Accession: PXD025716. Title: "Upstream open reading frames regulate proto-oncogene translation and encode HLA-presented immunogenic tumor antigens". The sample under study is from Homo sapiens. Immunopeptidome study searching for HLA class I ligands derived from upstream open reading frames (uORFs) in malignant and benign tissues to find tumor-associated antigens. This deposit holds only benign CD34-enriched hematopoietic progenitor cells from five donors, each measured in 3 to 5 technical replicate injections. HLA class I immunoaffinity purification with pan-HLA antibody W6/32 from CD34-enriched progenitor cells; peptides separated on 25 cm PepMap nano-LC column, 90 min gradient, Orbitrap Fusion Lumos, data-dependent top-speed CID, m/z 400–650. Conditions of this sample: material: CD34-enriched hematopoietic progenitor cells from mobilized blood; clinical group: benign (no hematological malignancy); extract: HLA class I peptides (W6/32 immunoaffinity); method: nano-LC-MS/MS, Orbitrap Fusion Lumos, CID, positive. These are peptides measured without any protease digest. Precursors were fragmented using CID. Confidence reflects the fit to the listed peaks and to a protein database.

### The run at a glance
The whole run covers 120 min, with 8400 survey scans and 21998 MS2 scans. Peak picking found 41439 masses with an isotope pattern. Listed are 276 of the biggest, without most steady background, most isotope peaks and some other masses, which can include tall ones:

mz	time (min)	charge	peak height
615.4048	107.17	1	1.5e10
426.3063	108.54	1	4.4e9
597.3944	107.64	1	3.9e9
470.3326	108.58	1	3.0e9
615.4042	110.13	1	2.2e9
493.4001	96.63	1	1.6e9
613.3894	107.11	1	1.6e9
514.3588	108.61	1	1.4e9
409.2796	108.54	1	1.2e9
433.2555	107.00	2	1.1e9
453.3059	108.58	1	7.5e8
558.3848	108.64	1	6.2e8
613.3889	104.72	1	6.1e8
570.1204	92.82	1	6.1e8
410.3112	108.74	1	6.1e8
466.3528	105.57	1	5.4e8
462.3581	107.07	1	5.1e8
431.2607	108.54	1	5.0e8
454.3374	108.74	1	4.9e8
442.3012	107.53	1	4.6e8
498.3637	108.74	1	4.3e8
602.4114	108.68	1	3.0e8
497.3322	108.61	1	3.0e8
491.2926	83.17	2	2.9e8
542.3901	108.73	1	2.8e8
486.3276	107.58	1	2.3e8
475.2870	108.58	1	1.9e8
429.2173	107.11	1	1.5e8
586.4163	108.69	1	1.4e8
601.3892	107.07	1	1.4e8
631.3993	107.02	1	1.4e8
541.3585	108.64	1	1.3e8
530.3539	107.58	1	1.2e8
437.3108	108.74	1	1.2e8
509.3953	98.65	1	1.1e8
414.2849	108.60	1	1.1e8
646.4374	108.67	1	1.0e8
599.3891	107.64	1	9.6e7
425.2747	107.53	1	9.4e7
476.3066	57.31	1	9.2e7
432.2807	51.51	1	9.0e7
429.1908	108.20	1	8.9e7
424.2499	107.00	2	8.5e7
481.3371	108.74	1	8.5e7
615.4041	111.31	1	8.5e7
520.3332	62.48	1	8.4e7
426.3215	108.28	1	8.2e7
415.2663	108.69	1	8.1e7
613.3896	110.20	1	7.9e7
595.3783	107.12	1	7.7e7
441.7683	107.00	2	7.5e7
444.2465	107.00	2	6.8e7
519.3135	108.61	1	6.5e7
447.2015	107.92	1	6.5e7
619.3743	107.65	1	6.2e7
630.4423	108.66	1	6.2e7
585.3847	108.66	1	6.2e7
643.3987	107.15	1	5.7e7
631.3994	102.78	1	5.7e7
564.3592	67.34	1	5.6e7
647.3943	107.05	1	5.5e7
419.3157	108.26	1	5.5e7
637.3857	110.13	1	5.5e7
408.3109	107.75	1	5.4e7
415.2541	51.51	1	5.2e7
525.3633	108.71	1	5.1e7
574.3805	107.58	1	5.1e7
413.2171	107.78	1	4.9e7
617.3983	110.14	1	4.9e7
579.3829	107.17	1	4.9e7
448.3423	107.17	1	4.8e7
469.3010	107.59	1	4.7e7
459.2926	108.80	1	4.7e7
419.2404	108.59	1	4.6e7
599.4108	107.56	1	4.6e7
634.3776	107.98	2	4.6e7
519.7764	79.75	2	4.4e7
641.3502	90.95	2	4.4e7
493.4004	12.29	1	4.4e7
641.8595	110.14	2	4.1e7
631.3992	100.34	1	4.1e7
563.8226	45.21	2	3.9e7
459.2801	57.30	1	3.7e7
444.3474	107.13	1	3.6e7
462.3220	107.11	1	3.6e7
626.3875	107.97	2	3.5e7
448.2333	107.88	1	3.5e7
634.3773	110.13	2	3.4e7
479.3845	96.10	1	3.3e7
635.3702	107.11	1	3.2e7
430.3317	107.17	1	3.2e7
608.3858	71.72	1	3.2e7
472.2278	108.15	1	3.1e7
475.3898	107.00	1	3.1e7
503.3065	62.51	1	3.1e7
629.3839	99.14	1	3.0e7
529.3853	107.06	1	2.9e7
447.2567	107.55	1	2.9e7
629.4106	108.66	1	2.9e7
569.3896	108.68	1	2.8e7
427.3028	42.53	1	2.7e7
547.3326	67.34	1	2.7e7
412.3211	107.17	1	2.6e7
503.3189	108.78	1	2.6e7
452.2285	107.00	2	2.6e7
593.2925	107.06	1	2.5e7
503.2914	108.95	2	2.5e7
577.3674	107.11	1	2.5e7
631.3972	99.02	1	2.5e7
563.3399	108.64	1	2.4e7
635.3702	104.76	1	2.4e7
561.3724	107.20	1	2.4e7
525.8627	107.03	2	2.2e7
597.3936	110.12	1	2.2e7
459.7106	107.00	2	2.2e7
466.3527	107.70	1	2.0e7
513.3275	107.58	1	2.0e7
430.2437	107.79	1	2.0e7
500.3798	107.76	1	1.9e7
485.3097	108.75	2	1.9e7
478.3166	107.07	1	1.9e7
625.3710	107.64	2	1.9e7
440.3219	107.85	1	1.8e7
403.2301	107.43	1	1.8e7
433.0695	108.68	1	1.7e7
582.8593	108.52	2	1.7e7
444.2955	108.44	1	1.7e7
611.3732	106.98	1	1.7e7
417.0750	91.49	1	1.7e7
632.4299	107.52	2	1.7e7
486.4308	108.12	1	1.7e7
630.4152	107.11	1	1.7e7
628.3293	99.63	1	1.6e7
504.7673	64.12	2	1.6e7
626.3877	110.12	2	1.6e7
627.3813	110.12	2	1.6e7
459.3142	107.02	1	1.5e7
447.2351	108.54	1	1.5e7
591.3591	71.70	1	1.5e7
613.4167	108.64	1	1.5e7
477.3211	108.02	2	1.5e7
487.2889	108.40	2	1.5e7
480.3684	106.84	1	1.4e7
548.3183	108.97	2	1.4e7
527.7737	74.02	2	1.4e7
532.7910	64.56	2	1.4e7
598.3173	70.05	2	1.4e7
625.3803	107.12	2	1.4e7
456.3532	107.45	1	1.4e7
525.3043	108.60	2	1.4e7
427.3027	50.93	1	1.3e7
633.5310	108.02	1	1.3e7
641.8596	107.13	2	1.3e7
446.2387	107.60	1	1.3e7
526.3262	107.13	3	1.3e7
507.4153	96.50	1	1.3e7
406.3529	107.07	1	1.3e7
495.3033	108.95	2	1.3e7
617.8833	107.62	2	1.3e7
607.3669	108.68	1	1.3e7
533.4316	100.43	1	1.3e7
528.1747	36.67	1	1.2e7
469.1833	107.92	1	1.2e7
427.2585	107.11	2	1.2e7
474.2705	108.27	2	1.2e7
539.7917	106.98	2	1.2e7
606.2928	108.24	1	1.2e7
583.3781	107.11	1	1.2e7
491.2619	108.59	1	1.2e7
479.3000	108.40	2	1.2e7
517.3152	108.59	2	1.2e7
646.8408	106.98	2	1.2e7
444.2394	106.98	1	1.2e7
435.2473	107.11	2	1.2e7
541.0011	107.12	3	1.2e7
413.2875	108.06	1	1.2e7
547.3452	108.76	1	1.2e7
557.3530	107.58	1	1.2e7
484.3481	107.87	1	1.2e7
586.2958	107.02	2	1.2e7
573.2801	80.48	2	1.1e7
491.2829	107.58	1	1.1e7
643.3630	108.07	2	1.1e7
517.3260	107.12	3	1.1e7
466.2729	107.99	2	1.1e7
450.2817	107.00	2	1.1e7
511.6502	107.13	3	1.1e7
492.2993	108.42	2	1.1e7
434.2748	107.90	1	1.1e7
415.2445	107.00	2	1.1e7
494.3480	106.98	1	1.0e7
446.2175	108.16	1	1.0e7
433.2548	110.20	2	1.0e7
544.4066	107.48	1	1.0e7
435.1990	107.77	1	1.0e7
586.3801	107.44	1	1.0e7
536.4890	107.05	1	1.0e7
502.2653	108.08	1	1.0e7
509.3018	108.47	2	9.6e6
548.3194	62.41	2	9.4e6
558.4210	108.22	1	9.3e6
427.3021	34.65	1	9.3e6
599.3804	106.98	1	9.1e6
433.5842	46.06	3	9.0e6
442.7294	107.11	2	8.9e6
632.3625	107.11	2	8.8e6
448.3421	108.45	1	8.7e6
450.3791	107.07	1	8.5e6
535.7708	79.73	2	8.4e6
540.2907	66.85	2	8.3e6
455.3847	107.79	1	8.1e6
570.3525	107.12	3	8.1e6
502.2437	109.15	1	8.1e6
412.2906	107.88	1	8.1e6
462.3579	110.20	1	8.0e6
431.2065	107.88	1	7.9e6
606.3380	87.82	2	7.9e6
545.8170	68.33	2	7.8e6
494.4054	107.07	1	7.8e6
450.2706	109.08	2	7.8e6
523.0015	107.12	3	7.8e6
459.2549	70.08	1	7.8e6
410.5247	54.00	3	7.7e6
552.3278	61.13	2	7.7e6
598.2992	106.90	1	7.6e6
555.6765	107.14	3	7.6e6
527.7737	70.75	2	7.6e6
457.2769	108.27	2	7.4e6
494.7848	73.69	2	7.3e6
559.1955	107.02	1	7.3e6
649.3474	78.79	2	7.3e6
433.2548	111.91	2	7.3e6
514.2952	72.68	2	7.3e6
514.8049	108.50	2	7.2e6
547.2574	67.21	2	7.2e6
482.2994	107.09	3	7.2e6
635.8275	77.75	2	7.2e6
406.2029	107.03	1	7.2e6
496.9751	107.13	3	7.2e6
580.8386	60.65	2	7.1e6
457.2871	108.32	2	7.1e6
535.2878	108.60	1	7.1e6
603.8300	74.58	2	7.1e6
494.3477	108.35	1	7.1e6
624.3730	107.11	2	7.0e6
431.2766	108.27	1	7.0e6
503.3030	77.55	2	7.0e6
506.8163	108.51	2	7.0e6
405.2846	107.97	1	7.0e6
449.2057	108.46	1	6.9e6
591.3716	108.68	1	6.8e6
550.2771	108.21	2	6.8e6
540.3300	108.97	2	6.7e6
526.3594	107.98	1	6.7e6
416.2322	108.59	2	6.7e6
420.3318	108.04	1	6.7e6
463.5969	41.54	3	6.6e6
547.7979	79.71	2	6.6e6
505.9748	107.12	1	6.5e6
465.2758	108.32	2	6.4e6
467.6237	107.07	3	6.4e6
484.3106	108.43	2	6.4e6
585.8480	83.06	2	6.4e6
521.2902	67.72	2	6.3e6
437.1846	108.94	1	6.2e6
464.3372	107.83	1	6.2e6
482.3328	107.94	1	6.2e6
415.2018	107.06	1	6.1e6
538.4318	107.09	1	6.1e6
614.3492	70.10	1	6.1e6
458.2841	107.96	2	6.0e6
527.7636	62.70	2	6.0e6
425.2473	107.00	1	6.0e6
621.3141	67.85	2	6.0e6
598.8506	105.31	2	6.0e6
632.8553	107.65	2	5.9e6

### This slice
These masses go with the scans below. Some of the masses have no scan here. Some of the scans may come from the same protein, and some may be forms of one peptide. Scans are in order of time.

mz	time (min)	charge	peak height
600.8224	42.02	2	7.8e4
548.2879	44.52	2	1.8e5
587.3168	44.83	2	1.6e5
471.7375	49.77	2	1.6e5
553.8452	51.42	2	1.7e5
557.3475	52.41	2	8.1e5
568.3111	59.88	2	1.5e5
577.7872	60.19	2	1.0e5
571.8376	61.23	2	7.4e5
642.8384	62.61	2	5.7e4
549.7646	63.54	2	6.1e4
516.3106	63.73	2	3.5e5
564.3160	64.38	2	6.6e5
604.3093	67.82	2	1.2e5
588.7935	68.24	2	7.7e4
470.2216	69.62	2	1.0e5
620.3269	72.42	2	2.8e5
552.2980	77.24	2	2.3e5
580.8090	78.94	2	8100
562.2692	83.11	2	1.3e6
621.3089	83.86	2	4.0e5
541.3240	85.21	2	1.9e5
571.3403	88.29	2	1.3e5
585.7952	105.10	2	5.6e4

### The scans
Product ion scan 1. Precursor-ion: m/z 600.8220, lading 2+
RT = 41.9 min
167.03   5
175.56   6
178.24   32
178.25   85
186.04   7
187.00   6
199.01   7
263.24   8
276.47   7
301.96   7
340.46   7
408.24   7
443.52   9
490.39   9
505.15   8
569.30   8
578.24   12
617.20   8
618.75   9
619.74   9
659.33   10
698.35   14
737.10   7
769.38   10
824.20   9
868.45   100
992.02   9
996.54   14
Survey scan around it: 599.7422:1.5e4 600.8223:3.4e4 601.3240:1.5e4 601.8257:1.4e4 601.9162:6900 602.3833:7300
Putative peptide: RVSPEEAVKW
Conf.: 0.99
From: Regulator of G-protein signaling 18 (RGS18, Q9NS28)
Identified fragments:
868.45: b8
996.54: b9
698.35: b6
769.38: b7
569.30: b5

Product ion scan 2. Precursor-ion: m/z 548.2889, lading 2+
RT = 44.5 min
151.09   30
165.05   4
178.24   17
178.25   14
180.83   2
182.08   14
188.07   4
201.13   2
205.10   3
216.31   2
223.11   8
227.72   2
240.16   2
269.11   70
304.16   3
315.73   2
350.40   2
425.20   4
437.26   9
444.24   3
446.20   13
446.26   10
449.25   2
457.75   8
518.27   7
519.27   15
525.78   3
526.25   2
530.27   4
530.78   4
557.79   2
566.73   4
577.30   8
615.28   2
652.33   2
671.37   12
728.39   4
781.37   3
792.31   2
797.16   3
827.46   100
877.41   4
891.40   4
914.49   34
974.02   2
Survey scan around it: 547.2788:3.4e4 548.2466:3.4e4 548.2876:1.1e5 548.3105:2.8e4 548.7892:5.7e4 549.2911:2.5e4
Putative peptide: KSVENLGVSY
Conf.: 0.99
From: DNA primase large subunit (PRIM2, P49643)
Identified fragments:
827.46: b8
269.11: y2
914.49: b9
182.08: y1
671.37: b6
457.75: b9++
425.20: y4
728.39: b7
781.37: y7
444.24: b4
652.33: y6

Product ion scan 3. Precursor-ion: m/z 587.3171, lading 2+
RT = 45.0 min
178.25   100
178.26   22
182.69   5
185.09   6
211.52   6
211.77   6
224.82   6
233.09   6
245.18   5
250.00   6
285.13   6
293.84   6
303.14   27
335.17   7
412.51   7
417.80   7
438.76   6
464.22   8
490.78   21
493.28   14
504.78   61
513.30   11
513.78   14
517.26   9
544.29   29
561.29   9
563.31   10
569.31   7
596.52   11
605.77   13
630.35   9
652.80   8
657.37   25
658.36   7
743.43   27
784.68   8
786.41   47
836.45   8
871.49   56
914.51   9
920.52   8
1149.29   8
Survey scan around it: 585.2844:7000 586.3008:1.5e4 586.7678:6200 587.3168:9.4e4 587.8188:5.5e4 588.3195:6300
Putative peptide: STAKEIIQHF
Conf.: 0.99
From: tRNA (cytidine(32)/guanosine(34)-2'-O)-methyltransferase (FTSJ1, Q9UET6)
Identified fragments:
504.78: b9++
871.49: b8
786.41: y6
544.29: y4
303.14: y2
743.43: b7
657.37: y5
493.28: y8++
914.51: y7
630.35: b6
517.26: b5
285.13: y2-H2O

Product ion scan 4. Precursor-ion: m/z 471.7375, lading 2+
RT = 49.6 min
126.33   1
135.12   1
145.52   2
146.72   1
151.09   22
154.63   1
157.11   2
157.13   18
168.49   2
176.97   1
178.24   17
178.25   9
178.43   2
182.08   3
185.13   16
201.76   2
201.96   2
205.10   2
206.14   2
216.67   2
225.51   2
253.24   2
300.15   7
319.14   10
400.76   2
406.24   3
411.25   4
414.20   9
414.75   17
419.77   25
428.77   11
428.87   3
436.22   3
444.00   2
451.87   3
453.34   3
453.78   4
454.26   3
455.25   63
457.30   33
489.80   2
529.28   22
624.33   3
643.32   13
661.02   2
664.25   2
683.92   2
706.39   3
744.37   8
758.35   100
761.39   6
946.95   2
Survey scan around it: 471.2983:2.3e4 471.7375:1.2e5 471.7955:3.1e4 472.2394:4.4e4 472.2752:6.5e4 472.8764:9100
Putative peptide: AIDNPLHY
Conf.: 0.99
From: CCR4-NOT transcription complex subunit 1 (CNOT1, A5YKK6)
Identified fragments:
758.35: y6
529.28: y4
157.13: a2
185.13: b2
643.32: y5
319.14: y2
414.20: b4
744.37: b7-NH3
300.15: b3
761.39: b7
182.08: y1
436.22: y7++
624.33: b6

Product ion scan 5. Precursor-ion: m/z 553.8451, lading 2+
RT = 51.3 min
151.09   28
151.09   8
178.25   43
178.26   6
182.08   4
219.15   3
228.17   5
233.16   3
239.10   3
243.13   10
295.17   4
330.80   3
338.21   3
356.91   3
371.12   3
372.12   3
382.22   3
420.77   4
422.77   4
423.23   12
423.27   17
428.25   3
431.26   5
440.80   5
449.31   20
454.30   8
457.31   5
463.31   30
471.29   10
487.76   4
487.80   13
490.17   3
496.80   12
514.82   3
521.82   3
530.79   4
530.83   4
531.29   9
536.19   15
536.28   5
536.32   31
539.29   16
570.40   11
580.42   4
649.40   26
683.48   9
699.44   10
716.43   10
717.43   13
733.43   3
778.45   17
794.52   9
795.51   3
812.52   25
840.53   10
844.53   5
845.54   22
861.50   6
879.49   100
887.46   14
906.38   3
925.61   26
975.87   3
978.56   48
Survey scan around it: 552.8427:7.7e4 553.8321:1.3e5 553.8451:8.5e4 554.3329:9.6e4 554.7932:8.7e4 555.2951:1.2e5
Putative peptide: KTKVIELLY
Conf.: 0.99
From: ADP-ribosylation factor-binding protein GGA3 (GGA3, Q9NZ52)
Identified fragments:
463.31: b8++
925.61: b8
812.52: b7
570.40: b5
699.44: b6
794.52: b7-H2O
454.30: b8-H2O++
457.31: b4
182.08: y1
295.17: y2
Probably mixed in: KVTELLRTF/2 at m/z 553.83, with b2 228.17, y3 423.23, y4 536.32, y5 649.40, y6 778.45, b7 840.53, y7 879.49, y8 978.56

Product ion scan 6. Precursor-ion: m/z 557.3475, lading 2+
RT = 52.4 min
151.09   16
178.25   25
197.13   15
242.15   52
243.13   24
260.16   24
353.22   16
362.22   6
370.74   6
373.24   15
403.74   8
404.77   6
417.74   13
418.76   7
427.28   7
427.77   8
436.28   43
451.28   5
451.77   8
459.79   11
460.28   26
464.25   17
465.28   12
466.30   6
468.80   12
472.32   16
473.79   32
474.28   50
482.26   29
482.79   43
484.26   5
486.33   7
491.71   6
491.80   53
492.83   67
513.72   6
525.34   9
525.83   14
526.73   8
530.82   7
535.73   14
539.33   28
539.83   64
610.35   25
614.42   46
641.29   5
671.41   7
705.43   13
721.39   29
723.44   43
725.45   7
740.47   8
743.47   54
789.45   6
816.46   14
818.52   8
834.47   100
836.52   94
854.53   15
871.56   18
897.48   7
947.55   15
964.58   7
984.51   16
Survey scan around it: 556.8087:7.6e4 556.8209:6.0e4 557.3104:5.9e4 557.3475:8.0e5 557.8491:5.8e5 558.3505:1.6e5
Putative peptide: EIKEKLLQL
Conf.: 0.99
From: Spectrin beta chain, non-erythrocytic 1 (SPTBN1, Q01082)
Identified fragments:
836.52: b7-H2O
492.83: y8++
743.47: y6
491.80: b8++
242.15: y2-H2O
614.42: y5
482.79: b8-H2O++
436.28: y7++
723.44: b6-H2O
482.26: b4-H2O
610.35: b5-H2O
260.16: y2
243.13: b2
871.56: y7
353.22: b3-H2O
373.24: y3
854.53: b7
427.77: b7++
964.58: b8-H2O
725.45: y6-H2O
418.76: b7-H2O++
427.28: y7-H2O++
486.33: y4
362.22: b6-H2O++
Probably mixed in: KSFYDARLL/2 at m/z 556.81, with y4 472.32, b5 641.29, y7 897.48, y8 984.51

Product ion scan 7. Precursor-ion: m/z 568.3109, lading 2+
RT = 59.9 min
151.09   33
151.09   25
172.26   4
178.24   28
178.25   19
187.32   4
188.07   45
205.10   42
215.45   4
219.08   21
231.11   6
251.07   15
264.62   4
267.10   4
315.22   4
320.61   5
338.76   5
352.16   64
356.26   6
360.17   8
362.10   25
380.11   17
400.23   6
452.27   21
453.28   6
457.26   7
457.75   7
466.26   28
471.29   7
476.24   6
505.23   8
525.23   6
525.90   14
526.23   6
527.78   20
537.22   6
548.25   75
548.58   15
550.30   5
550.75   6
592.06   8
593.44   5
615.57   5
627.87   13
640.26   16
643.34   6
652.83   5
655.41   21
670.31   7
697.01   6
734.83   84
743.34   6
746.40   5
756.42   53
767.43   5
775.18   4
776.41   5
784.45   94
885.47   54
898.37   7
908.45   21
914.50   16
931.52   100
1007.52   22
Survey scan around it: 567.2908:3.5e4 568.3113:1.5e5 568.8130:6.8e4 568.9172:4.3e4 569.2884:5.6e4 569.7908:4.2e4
Putative peptide: KVKDALEFW
Conf.: 0.99
From: Amino acid transporter heavy chain SLC3A2 (SLC3A2, P08195)
Identified fragments:
931.52: b8
784.45: b7
352.16: y2
205.10: y1
466.26: b8++
1007.52: y8
655.41: b6
908.45: y7
914.50: b8-NH3
457.75: b8-NH3++
471.29: b4
457.26: b8-H2O++
356.26: b3
453.28: b4-H2O
767.43: b7-NH3

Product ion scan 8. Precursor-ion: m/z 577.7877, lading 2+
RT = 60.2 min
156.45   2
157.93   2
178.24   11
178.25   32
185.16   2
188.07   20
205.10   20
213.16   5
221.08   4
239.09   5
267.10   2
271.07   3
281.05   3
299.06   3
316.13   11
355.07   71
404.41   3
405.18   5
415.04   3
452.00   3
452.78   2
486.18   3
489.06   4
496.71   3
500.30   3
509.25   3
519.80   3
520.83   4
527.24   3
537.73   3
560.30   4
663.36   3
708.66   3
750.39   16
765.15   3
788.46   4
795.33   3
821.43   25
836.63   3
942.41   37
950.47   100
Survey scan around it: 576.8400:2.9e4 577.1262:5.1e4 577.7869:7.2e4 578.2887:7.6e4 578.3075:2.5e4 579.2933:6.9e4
Putative peptide: IVMRYSAEW
Conf.: 0.99
From: Isoleucine--tRNA ligase, cytoplasmic (IARS1, P41252)
Identified fragments:
950.47: b8
942.41: y7
821.43: b7
205.10: y1
750.39: b6
316.13: y2-H2O
213.16: b2
405.18: y3
663.36: b5
500.30: b4
185.16: a2

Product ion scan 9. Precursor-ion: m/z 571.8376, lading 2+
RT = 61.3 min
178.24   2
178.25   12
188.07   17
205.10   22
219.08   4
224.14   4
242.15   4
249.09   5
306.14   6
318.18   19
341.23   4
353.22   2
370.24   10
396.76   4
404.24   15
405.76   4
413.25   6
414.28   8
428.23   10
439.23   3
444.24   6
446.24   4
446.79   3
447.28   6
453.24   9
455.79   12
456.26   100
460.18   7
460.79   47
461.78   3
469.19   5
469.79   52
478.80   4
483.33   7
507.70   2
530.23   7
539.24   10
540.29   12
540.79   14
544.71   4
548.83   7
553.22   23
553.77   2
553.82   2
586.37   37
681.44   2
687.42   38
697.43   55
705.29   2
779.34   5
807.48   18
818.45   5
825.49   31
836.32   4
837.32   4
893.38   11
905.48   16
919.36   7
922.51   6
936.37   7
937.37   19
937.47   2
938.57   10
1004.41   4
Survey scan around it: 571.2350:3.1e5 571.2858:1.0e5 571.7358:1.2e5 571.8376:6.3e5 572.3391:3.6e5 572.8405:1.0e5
Putative peptide: RLADLKQLW
Conf.: 0.99
From: Spectrin beta chain, non-erythrocytic 1 (SPTBN1, Q01082)
Identified fragments:
456.26: b4
697.43: b6
469.79: b8++
460.79: b8-H2O++
687.42: y5
825.49: b7
205.10: y1
318.18: y2
807.48: b7-H2O
404.24: b7-H2O++
428.23: y3-H2O
370.24: LKQ internal
938.57: b8
483.33: LKQL internal
413.25: b7++
341.23: b3
446.24: y3
242.15: QL internal
439.23: b4-NH3

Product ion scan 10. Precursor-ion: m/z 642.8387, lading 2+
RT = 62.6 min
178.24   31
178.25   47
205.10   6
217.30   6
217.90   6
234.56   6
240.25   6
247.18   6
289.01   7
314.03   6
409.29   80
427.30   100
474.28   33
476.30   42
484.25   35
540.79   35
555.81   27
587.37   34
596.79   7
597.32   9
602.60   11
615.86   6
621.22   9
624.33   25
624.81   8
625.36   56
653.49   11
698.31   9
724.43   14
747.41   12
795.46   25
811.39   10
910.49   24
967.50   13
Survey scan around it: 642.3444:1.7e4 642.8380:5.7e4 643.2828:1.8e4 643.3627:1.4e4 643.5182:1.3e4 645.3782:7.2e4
Putative peptide: SSSLDAHIRLW
Conf.: 0.99
From: Superkiller complex protein 8 (SKIC8, Q9GZS3)
Identified fragments:
484.25: b9++
540.79: b10++
587.37: y4
474.28: y3
555.81: y9++
795.46: y6
910.49: y7
724.43: y5
967.50: b9
811.39: b8
698.31: b7
205.10: y1

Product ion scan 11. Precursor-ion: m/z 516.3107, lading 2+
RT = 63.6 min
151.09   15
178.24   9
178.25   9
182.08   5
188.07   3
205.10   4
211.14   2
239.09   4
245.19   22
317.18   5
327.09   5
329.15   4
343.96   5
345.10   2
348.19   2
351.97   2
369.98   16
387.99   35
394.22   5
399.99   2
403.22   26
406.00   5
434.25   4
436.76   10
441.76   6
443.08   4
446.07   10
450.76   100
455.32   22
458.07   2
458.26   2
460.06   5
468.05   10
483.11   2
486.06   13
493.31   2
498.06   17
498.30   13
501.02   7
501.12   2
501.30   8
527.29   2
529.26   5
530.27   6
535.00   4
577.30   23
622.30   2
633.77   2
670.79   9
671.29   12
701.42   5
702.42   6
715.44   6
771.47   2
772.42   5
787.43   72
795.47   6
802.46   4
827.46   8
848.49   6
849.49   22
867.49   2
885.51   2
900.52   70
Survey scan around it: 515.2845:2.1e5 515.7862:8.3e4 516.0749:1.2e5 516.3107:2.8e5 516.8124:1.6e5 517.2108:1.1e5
Putative peptide: KTSPYPIIL
Conf.: 0.99
From: 1-phosphatidylinositol 4,5-bisphosphate phosphodiesterase beta-2 (PLCB2, Q00722)
Identified fragments:
450.76: b8++
787.43: b7
900.52: b8
577.30: b5
455.32: y4
245.19: y2
715.44: y6
441.76: b8-H2O++
394.22: b7++
317.18: b3
802.46: y7
885.51: y8-H2O
211.14: PI internal

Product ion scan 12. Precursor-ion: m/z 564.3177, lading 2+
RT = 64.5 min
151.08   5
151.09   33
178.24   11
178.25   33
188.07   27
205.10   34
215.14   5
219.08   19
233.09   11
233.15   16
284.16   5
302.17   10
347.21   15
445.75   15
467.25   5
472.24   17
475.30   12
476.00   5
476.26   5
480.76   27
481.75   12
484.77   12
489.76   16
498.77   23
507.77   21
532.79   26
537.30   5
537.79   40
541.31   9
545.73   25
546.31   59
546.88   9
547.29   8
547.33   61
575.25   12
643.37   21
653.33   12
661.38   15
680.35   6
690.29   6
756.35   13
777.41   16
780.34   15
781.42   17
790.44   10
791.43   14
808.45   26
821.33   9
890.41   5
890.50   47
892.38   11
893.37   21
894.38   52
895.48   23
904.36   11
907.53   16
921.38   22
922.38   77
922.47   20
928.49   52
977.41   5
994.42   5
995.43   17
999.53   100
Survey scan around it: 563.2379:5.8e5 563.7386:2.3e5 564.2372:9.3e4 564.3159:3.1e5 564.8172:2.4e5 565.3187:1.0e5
Putative peptide: KAFKWFSTL
Conf.: 0.99
From: Zinc finger protein 431 (ZNF431, Q8TF32) (or a close relative)
Identified fragments:
999.53: y8
928.49: y7
808.45: b6
895.48: b7
498.77: b8++
643.37: b5-H2O
781.42: y6
233.15: y2
489.76: b8-H2O++
661.38: b5
347.21: b3
791.43: b6-NH3
475.30: b4
653.33: y5
302.17: y3-H2O
790.44: b6-H2O
215.14: y2-H2O
467.25: y4

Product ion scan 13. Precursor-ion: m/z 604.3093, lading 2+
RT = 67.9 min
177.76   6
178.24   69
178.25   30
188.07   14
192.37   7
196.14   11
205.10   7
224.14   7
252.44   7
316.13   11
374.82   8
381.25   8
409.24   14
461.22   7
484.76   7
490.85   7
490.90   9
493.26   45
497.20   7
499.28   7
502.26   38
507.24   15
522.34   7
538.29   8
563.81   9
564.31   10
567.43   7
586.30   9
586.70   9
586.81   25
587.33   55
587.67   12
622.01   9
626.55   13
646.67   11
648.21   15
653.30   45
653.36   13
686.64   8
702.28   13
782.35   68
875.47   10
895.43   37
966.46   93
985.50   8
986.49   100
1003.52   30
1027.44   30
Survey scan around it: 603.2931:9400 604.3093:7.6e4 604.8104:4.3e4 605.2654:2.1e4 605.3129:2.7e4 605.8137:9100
Putative peptide: QLALERYEW
Conf.: 0.99
From: Lysine-specific demethylase 6B (KDM6B, O15054)
Identified fragments:
986.49: b8-NH3
966.46: y7
782.35: y5
493.26: b8-H2O++
653.30: y4
502.26: b8++
895.43: y6
1003.52: b8
409.24: b4-NH3
316.13: y2-H2O
538.29: b5-NH3
497.20: y3
205.10: y1
224.14: b2-H2O

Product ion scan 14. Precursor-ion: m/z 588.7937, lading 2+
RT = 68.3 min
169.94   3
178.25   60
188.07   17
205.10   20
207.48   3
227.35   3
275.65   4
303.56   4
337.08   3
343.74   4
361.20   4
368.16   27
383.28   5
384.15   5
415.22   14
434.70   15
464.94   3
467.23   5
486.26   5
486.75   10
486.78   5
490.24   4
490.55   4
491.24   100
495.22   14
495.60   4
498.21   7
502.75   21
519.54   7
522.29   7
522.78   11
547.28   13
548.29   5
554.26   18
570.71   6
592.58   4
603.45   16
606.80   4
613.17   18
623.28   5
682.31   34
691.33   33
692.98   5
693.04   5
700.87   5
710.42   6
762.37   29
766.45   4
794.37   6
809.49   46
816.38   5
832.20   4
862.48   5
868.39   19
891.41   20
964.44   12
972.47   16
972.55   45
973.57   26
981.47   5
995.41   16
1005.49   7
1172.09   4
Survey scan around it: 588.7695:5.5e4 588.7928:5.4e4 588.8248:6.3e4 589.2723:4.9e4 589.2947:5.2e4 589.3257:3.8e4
Putative peptide: TALEAGSWRW
Conf.: 0.99
From: V-type immunoglobulin domain-containing suppressor of T-cell activation (VSIR, Q9H7M9)
Identified fragments:
691.33: y5
762.37: y6
502.75: y8++
205.10: y1
891.41: y7
415.22: b4
547.28: y3
486.75: b9++
486.26: b5
816.38: b8
361.20: y2
Probably mixed in: LLRPTEVYW/2 at m/z 588.82, with y2 368.16, b3 383.28, y3 467.23, b6 710.42, y6 794.37, b7 809.49, b8 972.55

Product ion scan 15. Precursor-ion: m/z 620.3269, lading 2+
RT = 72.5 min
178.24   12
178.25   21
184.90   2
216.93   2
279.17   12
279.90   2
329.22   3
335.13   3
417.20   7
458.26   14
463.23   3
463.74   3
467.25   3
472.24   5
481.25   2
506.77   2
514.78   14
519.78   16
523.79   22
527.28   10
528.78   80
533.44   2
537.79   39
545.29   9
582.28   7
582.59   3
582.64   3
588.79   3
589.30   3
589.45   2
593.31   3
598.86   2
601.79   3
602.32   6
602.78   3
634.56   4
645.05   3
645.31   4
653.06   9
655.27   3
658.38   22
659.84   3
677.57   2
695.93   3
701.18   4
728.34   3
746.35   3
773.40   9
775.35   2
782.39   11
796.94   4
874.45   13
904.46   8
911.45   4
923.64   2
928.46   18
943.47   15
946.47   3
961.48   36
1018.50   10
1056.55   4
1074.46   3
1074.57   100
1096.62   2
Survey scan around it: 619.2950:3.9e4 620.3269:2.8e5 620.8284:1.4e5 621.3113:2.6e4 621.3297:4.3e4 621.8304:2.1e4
Putative peptide: KSLESLDTSLF
Conf.: 0.99
From: Splicing factor 3A subunit 3 (SF3A3, Q12874)
Identified fragments:
1074.57: b10
528.78: b10-H2O++
537.79: b10++
961.48: b9
658.38: b6
943.47: b9-H2O
458.26: b4
874.45: b8
279.17: y2
782.39: y7
527.28: b5-H2O
545.29: b5
773.40: b7
582.28: y5
417.20: SLES internal
472.24: b9-H2O++
1056.55: b10-H2O
467.25: y4
329.22: b3
481.25: b9++

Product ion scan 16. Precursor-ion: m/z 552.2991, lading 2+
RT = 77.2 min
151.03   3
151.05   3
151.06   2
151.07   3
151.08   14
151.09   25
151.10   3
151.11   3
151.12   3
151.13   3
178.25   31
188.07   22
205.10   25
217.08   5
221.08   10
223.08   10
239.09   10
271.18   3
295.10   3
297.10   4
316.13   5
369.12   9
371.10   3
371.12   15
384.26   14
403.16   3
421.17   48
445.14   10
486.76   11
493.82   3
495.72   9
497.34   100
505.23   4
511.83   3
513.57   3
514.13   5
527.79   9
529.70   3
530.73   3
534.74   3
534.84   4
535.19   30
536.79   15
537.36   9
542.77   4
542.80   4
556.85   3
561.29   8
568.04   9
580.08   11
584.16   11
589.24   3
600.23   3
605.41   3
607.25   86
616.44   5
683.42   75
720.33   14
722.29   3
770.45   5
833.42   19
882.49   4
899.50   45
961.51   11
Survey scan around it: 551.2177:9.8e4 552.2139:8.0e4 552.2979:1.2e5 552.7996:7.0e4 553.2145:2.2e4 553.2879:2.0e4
Putative peptide: AAKLLWSEW
Conf.: 0.99
From: Guanine nucleotide-binding protein-like 3 (GNL3, Q9BVP2)
Identified fragments:
497.34: b5
607.25: y4
683.42: b6
421.17: y3
899.50: b8
205.10: y1
833.42: y6
384.26: b4
720.33: y5
961.51: y7
217.08: SE internal
316.13: y2-H2O
770.45: b7
403.16: y3-H2O
589.24: y4-H2O
271.18: b3

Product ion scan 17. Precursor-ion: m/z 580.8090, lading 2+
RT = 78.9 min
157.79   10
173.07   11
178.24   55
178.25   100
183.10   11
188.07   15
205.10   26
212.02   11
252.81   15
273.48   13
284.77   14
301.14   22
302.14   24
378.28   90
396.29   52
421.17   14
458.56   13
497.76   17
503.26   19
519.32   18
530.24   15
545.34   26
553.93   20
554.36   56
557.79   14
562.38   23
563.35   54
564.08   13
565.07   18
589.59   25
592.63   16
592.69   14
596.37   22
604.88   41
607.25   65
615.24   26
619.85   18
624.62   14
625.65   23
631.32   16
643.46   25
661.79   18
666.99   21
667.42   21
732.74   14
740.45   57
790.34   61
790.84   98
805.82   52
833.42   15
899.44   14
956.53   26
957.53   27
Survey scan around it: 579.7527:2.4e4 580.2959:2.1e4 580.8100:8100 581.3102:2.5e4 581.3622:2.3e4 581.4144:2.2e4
Compared with scan 16, the neutral mass is about 57.02 Da heavier. Shared peaks include that scan's y1, y3, y4 and y6. Moved by the same mass: that scan's b5 to 554.36 (b6 here), b6 to 740.45 (b7 here), b8 to 956.53 (b9 here).
Putative peptide: GAAKLLWSEW
Conf.: 0.90
From: Guanine nucleotide-binding protein-like 3 (GNL3, Q9BVP2)
Identified fragments:
607.25: y4
740.45: b7
554.36: b6
957.53: b9 isotope
956.53: b9
205.10: y1
833.42: y6
421.17: y3
Probably mixed in: ASLEEQLQGW/2 at m/z 580.78, with y4 503.26, b5 530.24, y5 631.32, b8 899.44

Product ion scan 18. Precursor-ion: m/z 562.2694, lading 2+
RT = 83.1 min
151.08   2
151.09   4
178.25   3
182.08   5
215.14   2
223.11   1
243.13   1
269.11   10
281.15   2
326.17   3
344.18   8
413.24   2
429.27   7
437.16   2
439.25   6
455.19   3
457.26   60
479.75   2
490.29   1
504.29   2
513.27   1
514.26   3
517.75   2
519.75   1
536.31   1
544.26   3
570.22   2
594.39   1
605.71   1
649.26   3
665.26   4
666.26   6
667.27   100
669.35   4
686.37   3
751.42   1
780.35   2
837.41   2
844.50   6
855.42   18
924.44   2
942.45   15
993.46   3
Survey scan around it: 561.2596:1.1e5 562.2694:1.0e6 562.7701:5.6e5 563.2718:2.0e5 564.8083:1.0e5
Putative peptide: LTELPDWSY
Conf.: 0.99
From: Large ribosomal subunit protein mL52 (MRPL52, Q86TS9)
Identified fragments:
667.27: y5
457.26: b4
855.42: b7
942.45: b8
269.11: y2
344.18: b3
429.27: a4
439.25: b4-H2O
182.08: y1
669.35: b6
455.19: y3
649.26: y5-H2O
326.17: b3-H2O
924.44: b8-H2O
570.22: y4
215.14: b2
780.35: y6
837.41: b7-H2O
536.31: b5-H2O
243.13: EL internal

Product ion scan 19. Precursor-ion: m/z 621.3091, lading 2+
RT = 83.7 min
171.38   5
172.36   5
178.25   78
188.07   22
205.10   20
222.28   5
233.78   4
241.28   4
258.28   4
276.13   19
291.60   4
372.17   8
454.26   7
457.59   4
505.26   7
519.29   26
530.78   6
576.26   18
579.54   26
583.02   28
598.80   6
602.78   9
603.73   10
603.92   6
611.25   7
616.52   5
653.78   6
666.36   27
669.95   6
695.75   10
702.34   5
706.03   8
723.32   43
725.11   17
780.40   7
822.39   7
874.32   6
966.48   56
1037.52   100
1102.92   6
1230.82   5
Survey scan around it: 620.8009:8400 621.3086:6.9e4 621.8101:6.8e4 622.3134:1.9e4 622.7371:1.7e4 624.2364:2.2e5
Putative peptide: KQYVFGGWAW
Conf.: 0.99
From: Flotillin-2 (FLOT2, Q14254)
Identified fragments:
1037.52: b9
966.48: b8
723.32: y6
666.36: b5
519.29: b4
205.10: y1
276.13: y2
576.26: y5
372.17: GGWA internal
822.39: y7
780.40: b7

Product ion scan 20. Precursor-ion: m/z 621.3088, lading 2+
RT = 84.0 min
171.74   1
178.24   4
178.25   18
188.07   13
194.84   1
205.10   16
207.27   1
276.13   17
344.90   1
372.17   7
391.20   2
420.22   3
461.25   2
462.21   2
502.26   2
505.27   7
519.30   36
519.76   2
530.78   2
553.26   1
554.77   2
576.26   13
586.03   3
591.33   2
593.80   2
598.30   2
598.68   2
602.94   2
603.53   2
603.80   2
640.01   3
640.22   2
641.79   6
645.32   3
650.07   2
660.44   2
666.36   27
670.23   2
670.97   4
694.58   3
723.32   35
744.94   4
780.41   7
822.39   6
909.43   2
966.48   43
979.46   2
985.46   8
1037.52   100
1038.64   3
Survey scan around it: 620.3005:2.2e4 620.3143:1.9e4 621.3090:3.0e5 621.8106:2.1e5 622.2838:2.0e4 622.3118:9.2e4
The same precursor as scan 19 and at about the same time. Recurring here: scan 19's b7, b8, b9, y1, y2, y5, y6 and y7.
Putative peptide: KQYVFGGWAW
Conf.: 0.99
From: Flotillin-2 (FLOT2, Q14254)
Identified fragments:
1037.52: b9
966.48: b8
519.30: b4
723.32: y6
666.36: b5
276.13: y2
205.10: y1
576.26: y5
985.46: y8
780.41: b7
372.17: GGWA internal
822.39: y7
420.22: b3
502.26: b4-NH3
391.20: QYV internal
462.21: y3

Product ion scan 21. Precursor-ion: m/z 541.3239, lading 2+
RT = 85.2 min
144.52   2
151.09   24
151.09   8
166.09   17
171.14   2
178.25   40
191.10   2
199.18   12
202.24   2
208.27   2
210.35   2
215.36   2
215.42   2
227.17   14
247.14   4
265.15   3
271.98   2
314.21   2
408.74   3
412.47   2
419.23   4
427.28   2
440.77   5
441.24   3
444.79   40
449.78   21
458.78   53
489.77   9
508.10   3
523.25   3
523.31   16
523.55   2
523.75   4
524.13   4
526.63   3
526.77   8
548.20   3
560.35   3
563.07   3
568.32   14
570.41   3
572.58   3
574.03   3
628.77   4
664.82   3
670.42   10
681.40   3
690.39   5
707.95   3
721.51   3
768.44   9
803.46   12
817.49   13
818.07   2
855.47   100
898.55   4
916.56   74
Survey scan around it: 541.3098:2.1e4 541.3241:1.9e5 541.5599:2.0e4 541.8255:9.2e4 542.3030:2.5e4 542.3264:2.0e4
Putative peptide: ILSSLRFVF
Conf.: 0.99
From: Nischarin (NISCH, Q9Y2I1)
Identified fragments:
855.47: y7
916.56: b8
458.78: b8++
449.78: b8-H2O++
166.09: y1
568.32: y4
227.17: b2
817.49: b7
199.18: a2
670.42: b6
768.44: y6
898.55: b8-H2O
419.23: y7-H2O++
247.14: y2-H2O
265.15: y2
681.40: y5
314.21: b3

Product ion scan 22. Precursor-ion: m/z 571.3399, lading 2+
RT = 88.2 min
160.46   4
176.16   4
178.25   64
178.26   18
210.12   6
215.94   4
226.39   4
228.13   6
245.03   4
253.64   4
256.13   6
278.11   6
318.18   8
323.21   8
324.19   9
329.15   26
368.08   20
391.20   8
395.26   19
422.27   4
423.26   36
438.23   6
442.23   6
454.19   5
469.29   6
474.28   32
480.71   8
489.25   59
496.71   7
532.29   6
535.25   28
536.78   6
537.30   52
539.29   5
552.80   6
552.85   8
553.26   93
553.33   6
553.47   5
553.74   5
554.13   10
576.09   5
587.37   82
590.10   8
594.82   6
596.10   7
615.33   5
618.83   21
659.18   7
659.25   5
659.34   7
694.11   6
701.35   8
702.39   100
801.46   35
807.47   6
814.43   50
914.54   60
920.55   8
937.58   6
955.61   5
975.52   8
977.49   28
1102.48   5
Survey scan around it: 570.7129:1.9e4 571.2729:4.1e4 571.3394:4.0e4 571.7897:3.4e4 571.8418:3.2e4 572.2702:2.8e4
Putative peptide: QVLVDIRLW
Conf.: 0.99
From: Anillin (ANLN, Q9NQW6)
Identified fragments:
702.39: y5
587.37: y4
914.54: y7
537.30: b5-H2O
423.26: b4-NH3
801.46: y6
474.28: y3
324.19: b3-NH3
323.21: b3-H2O
920.55: b8-NH3
318.18: y2
228.13: b2
807.47: b7-NH3
469.29: b8++
210.12: b2-H2O
937.58: b8
422.27: b4-H2O

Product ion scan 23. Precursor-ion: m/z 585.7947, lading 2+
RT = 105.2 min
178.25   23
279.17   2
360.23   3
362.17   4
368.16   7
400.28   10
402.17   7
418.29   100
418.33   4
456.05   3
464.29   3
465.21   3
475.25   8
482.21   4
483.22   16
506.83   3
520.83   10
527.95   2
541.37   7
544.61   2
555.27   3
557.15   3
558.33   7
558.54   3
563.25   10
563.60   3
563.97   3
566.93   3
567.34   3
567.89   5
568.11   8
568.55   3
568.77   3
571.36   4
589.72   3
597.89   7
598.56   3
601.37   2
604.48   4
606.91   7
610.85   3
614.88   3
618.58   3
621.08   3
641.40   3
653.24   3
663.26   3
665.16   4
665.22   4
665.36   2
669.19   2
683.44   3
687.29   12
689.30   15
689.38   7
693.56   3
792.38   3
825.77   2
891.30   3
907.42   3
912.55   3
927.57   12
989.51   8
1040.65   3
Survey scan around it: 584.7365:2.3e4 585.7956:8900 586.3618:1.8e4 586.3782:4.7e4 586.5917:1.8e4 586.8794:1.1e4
Putative peptide: FVDILTNWY
Conf.: 0.90
From: Isoleucine--tRNA ligase, cytoplasmic (IARS1, P41252)
Identified fragments:
475.25: b4
989.51: b8
689.38: b6
368.16: y2
482.21: y3
362.17: b3
907.42: y7-NH3
Probably mixed in: KLSLVAAMLLL/2 at m/z 586.38, with b5 541.37, b7 683.44, b9 927.57, b10 1040.65

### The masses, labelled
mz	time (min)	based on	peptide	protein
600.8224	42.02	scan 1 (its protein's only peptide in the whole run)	RVSPEEAVKW	RGS18 (rests on one peptide)
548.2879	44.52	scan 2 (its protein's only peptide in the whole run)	KSVENLGVSY	PRIM2 (rests on one peptide)
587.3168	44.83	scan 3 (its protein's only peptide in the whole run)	STAKEIIQHF	FTSJ1 (rests on one peptide)
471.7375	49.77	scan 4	AIDNPLHY	CNOT1
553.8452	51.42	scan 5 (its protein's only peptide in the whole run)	KTKVIELLY	GGA3 (rests on one peptide)
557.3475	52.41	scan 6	EIKEKLLQL	SPTBN1
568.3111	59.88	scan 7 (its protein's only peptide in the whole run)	KVKDALEFW	SLC3A2 (rests on one peptide)
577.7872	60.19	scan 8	IVMRYSAEW	IARS1
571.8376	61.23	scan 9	RLADLKQLW	SPTBN1
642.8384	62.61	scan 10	SSSLDAHIRLW	SKIC8
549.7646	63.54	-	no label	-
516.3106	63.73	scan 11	KTSPYPIIL	PLCB2
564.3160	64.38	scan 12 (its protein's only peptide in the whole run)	KAFKWFSTL	ZNF431 (or a close relative) (rests on one peptide)
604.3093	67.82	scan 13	QLALERYEW	KDM6B
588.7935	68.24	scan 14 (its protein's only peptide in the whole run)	TALEAGSWRW	VSIR (rests on one peptide)
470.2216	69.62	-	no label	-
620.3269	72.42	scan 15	KSLESLDTSLF	SF3A3
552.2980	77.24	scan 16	AAKLLWSEW	GNL3
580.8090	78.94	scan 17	GAAKLLWSEW	GNL3
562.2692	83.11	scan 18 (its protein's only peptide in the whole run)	LTELPDWSY	MRPL52 (rests on one peptide)
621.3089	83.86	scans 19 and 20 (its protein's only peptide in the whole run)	KQYVFGGWAW	FLOT2 (rests on one peptide)
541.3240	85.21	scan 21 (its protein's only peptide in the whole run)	ILSSLRFVF	NISCH (rests on one peptide)
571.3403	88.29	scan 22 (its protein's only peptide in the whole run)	QVLVDIRLW	ANLN (rests on one peptide)
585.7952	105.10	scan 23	FVDILTNWY	IARS1

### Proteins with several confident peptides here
- Scans 6 and 9: 2 peptides of Spectrin beta chain, non-erythrocytic 1 (SPTBN1, Q01082). These scans cover residues 1566-1574 and 1987-1995 of its 2364 residues.
- Scans 8 and 23: 2 peptides of Isoleucine--tRNA ligase, cytoplasmic (IARS1, P41252). These scans cover residues 123-131 and 726-734 of its 1262 residues.
- Scans 16 and 17: 2 peptides of Guanine nucleotide-binding protein-like 3 (GNL3, Q9BVP2). These scans cover residues 385-394 of its 549 residues.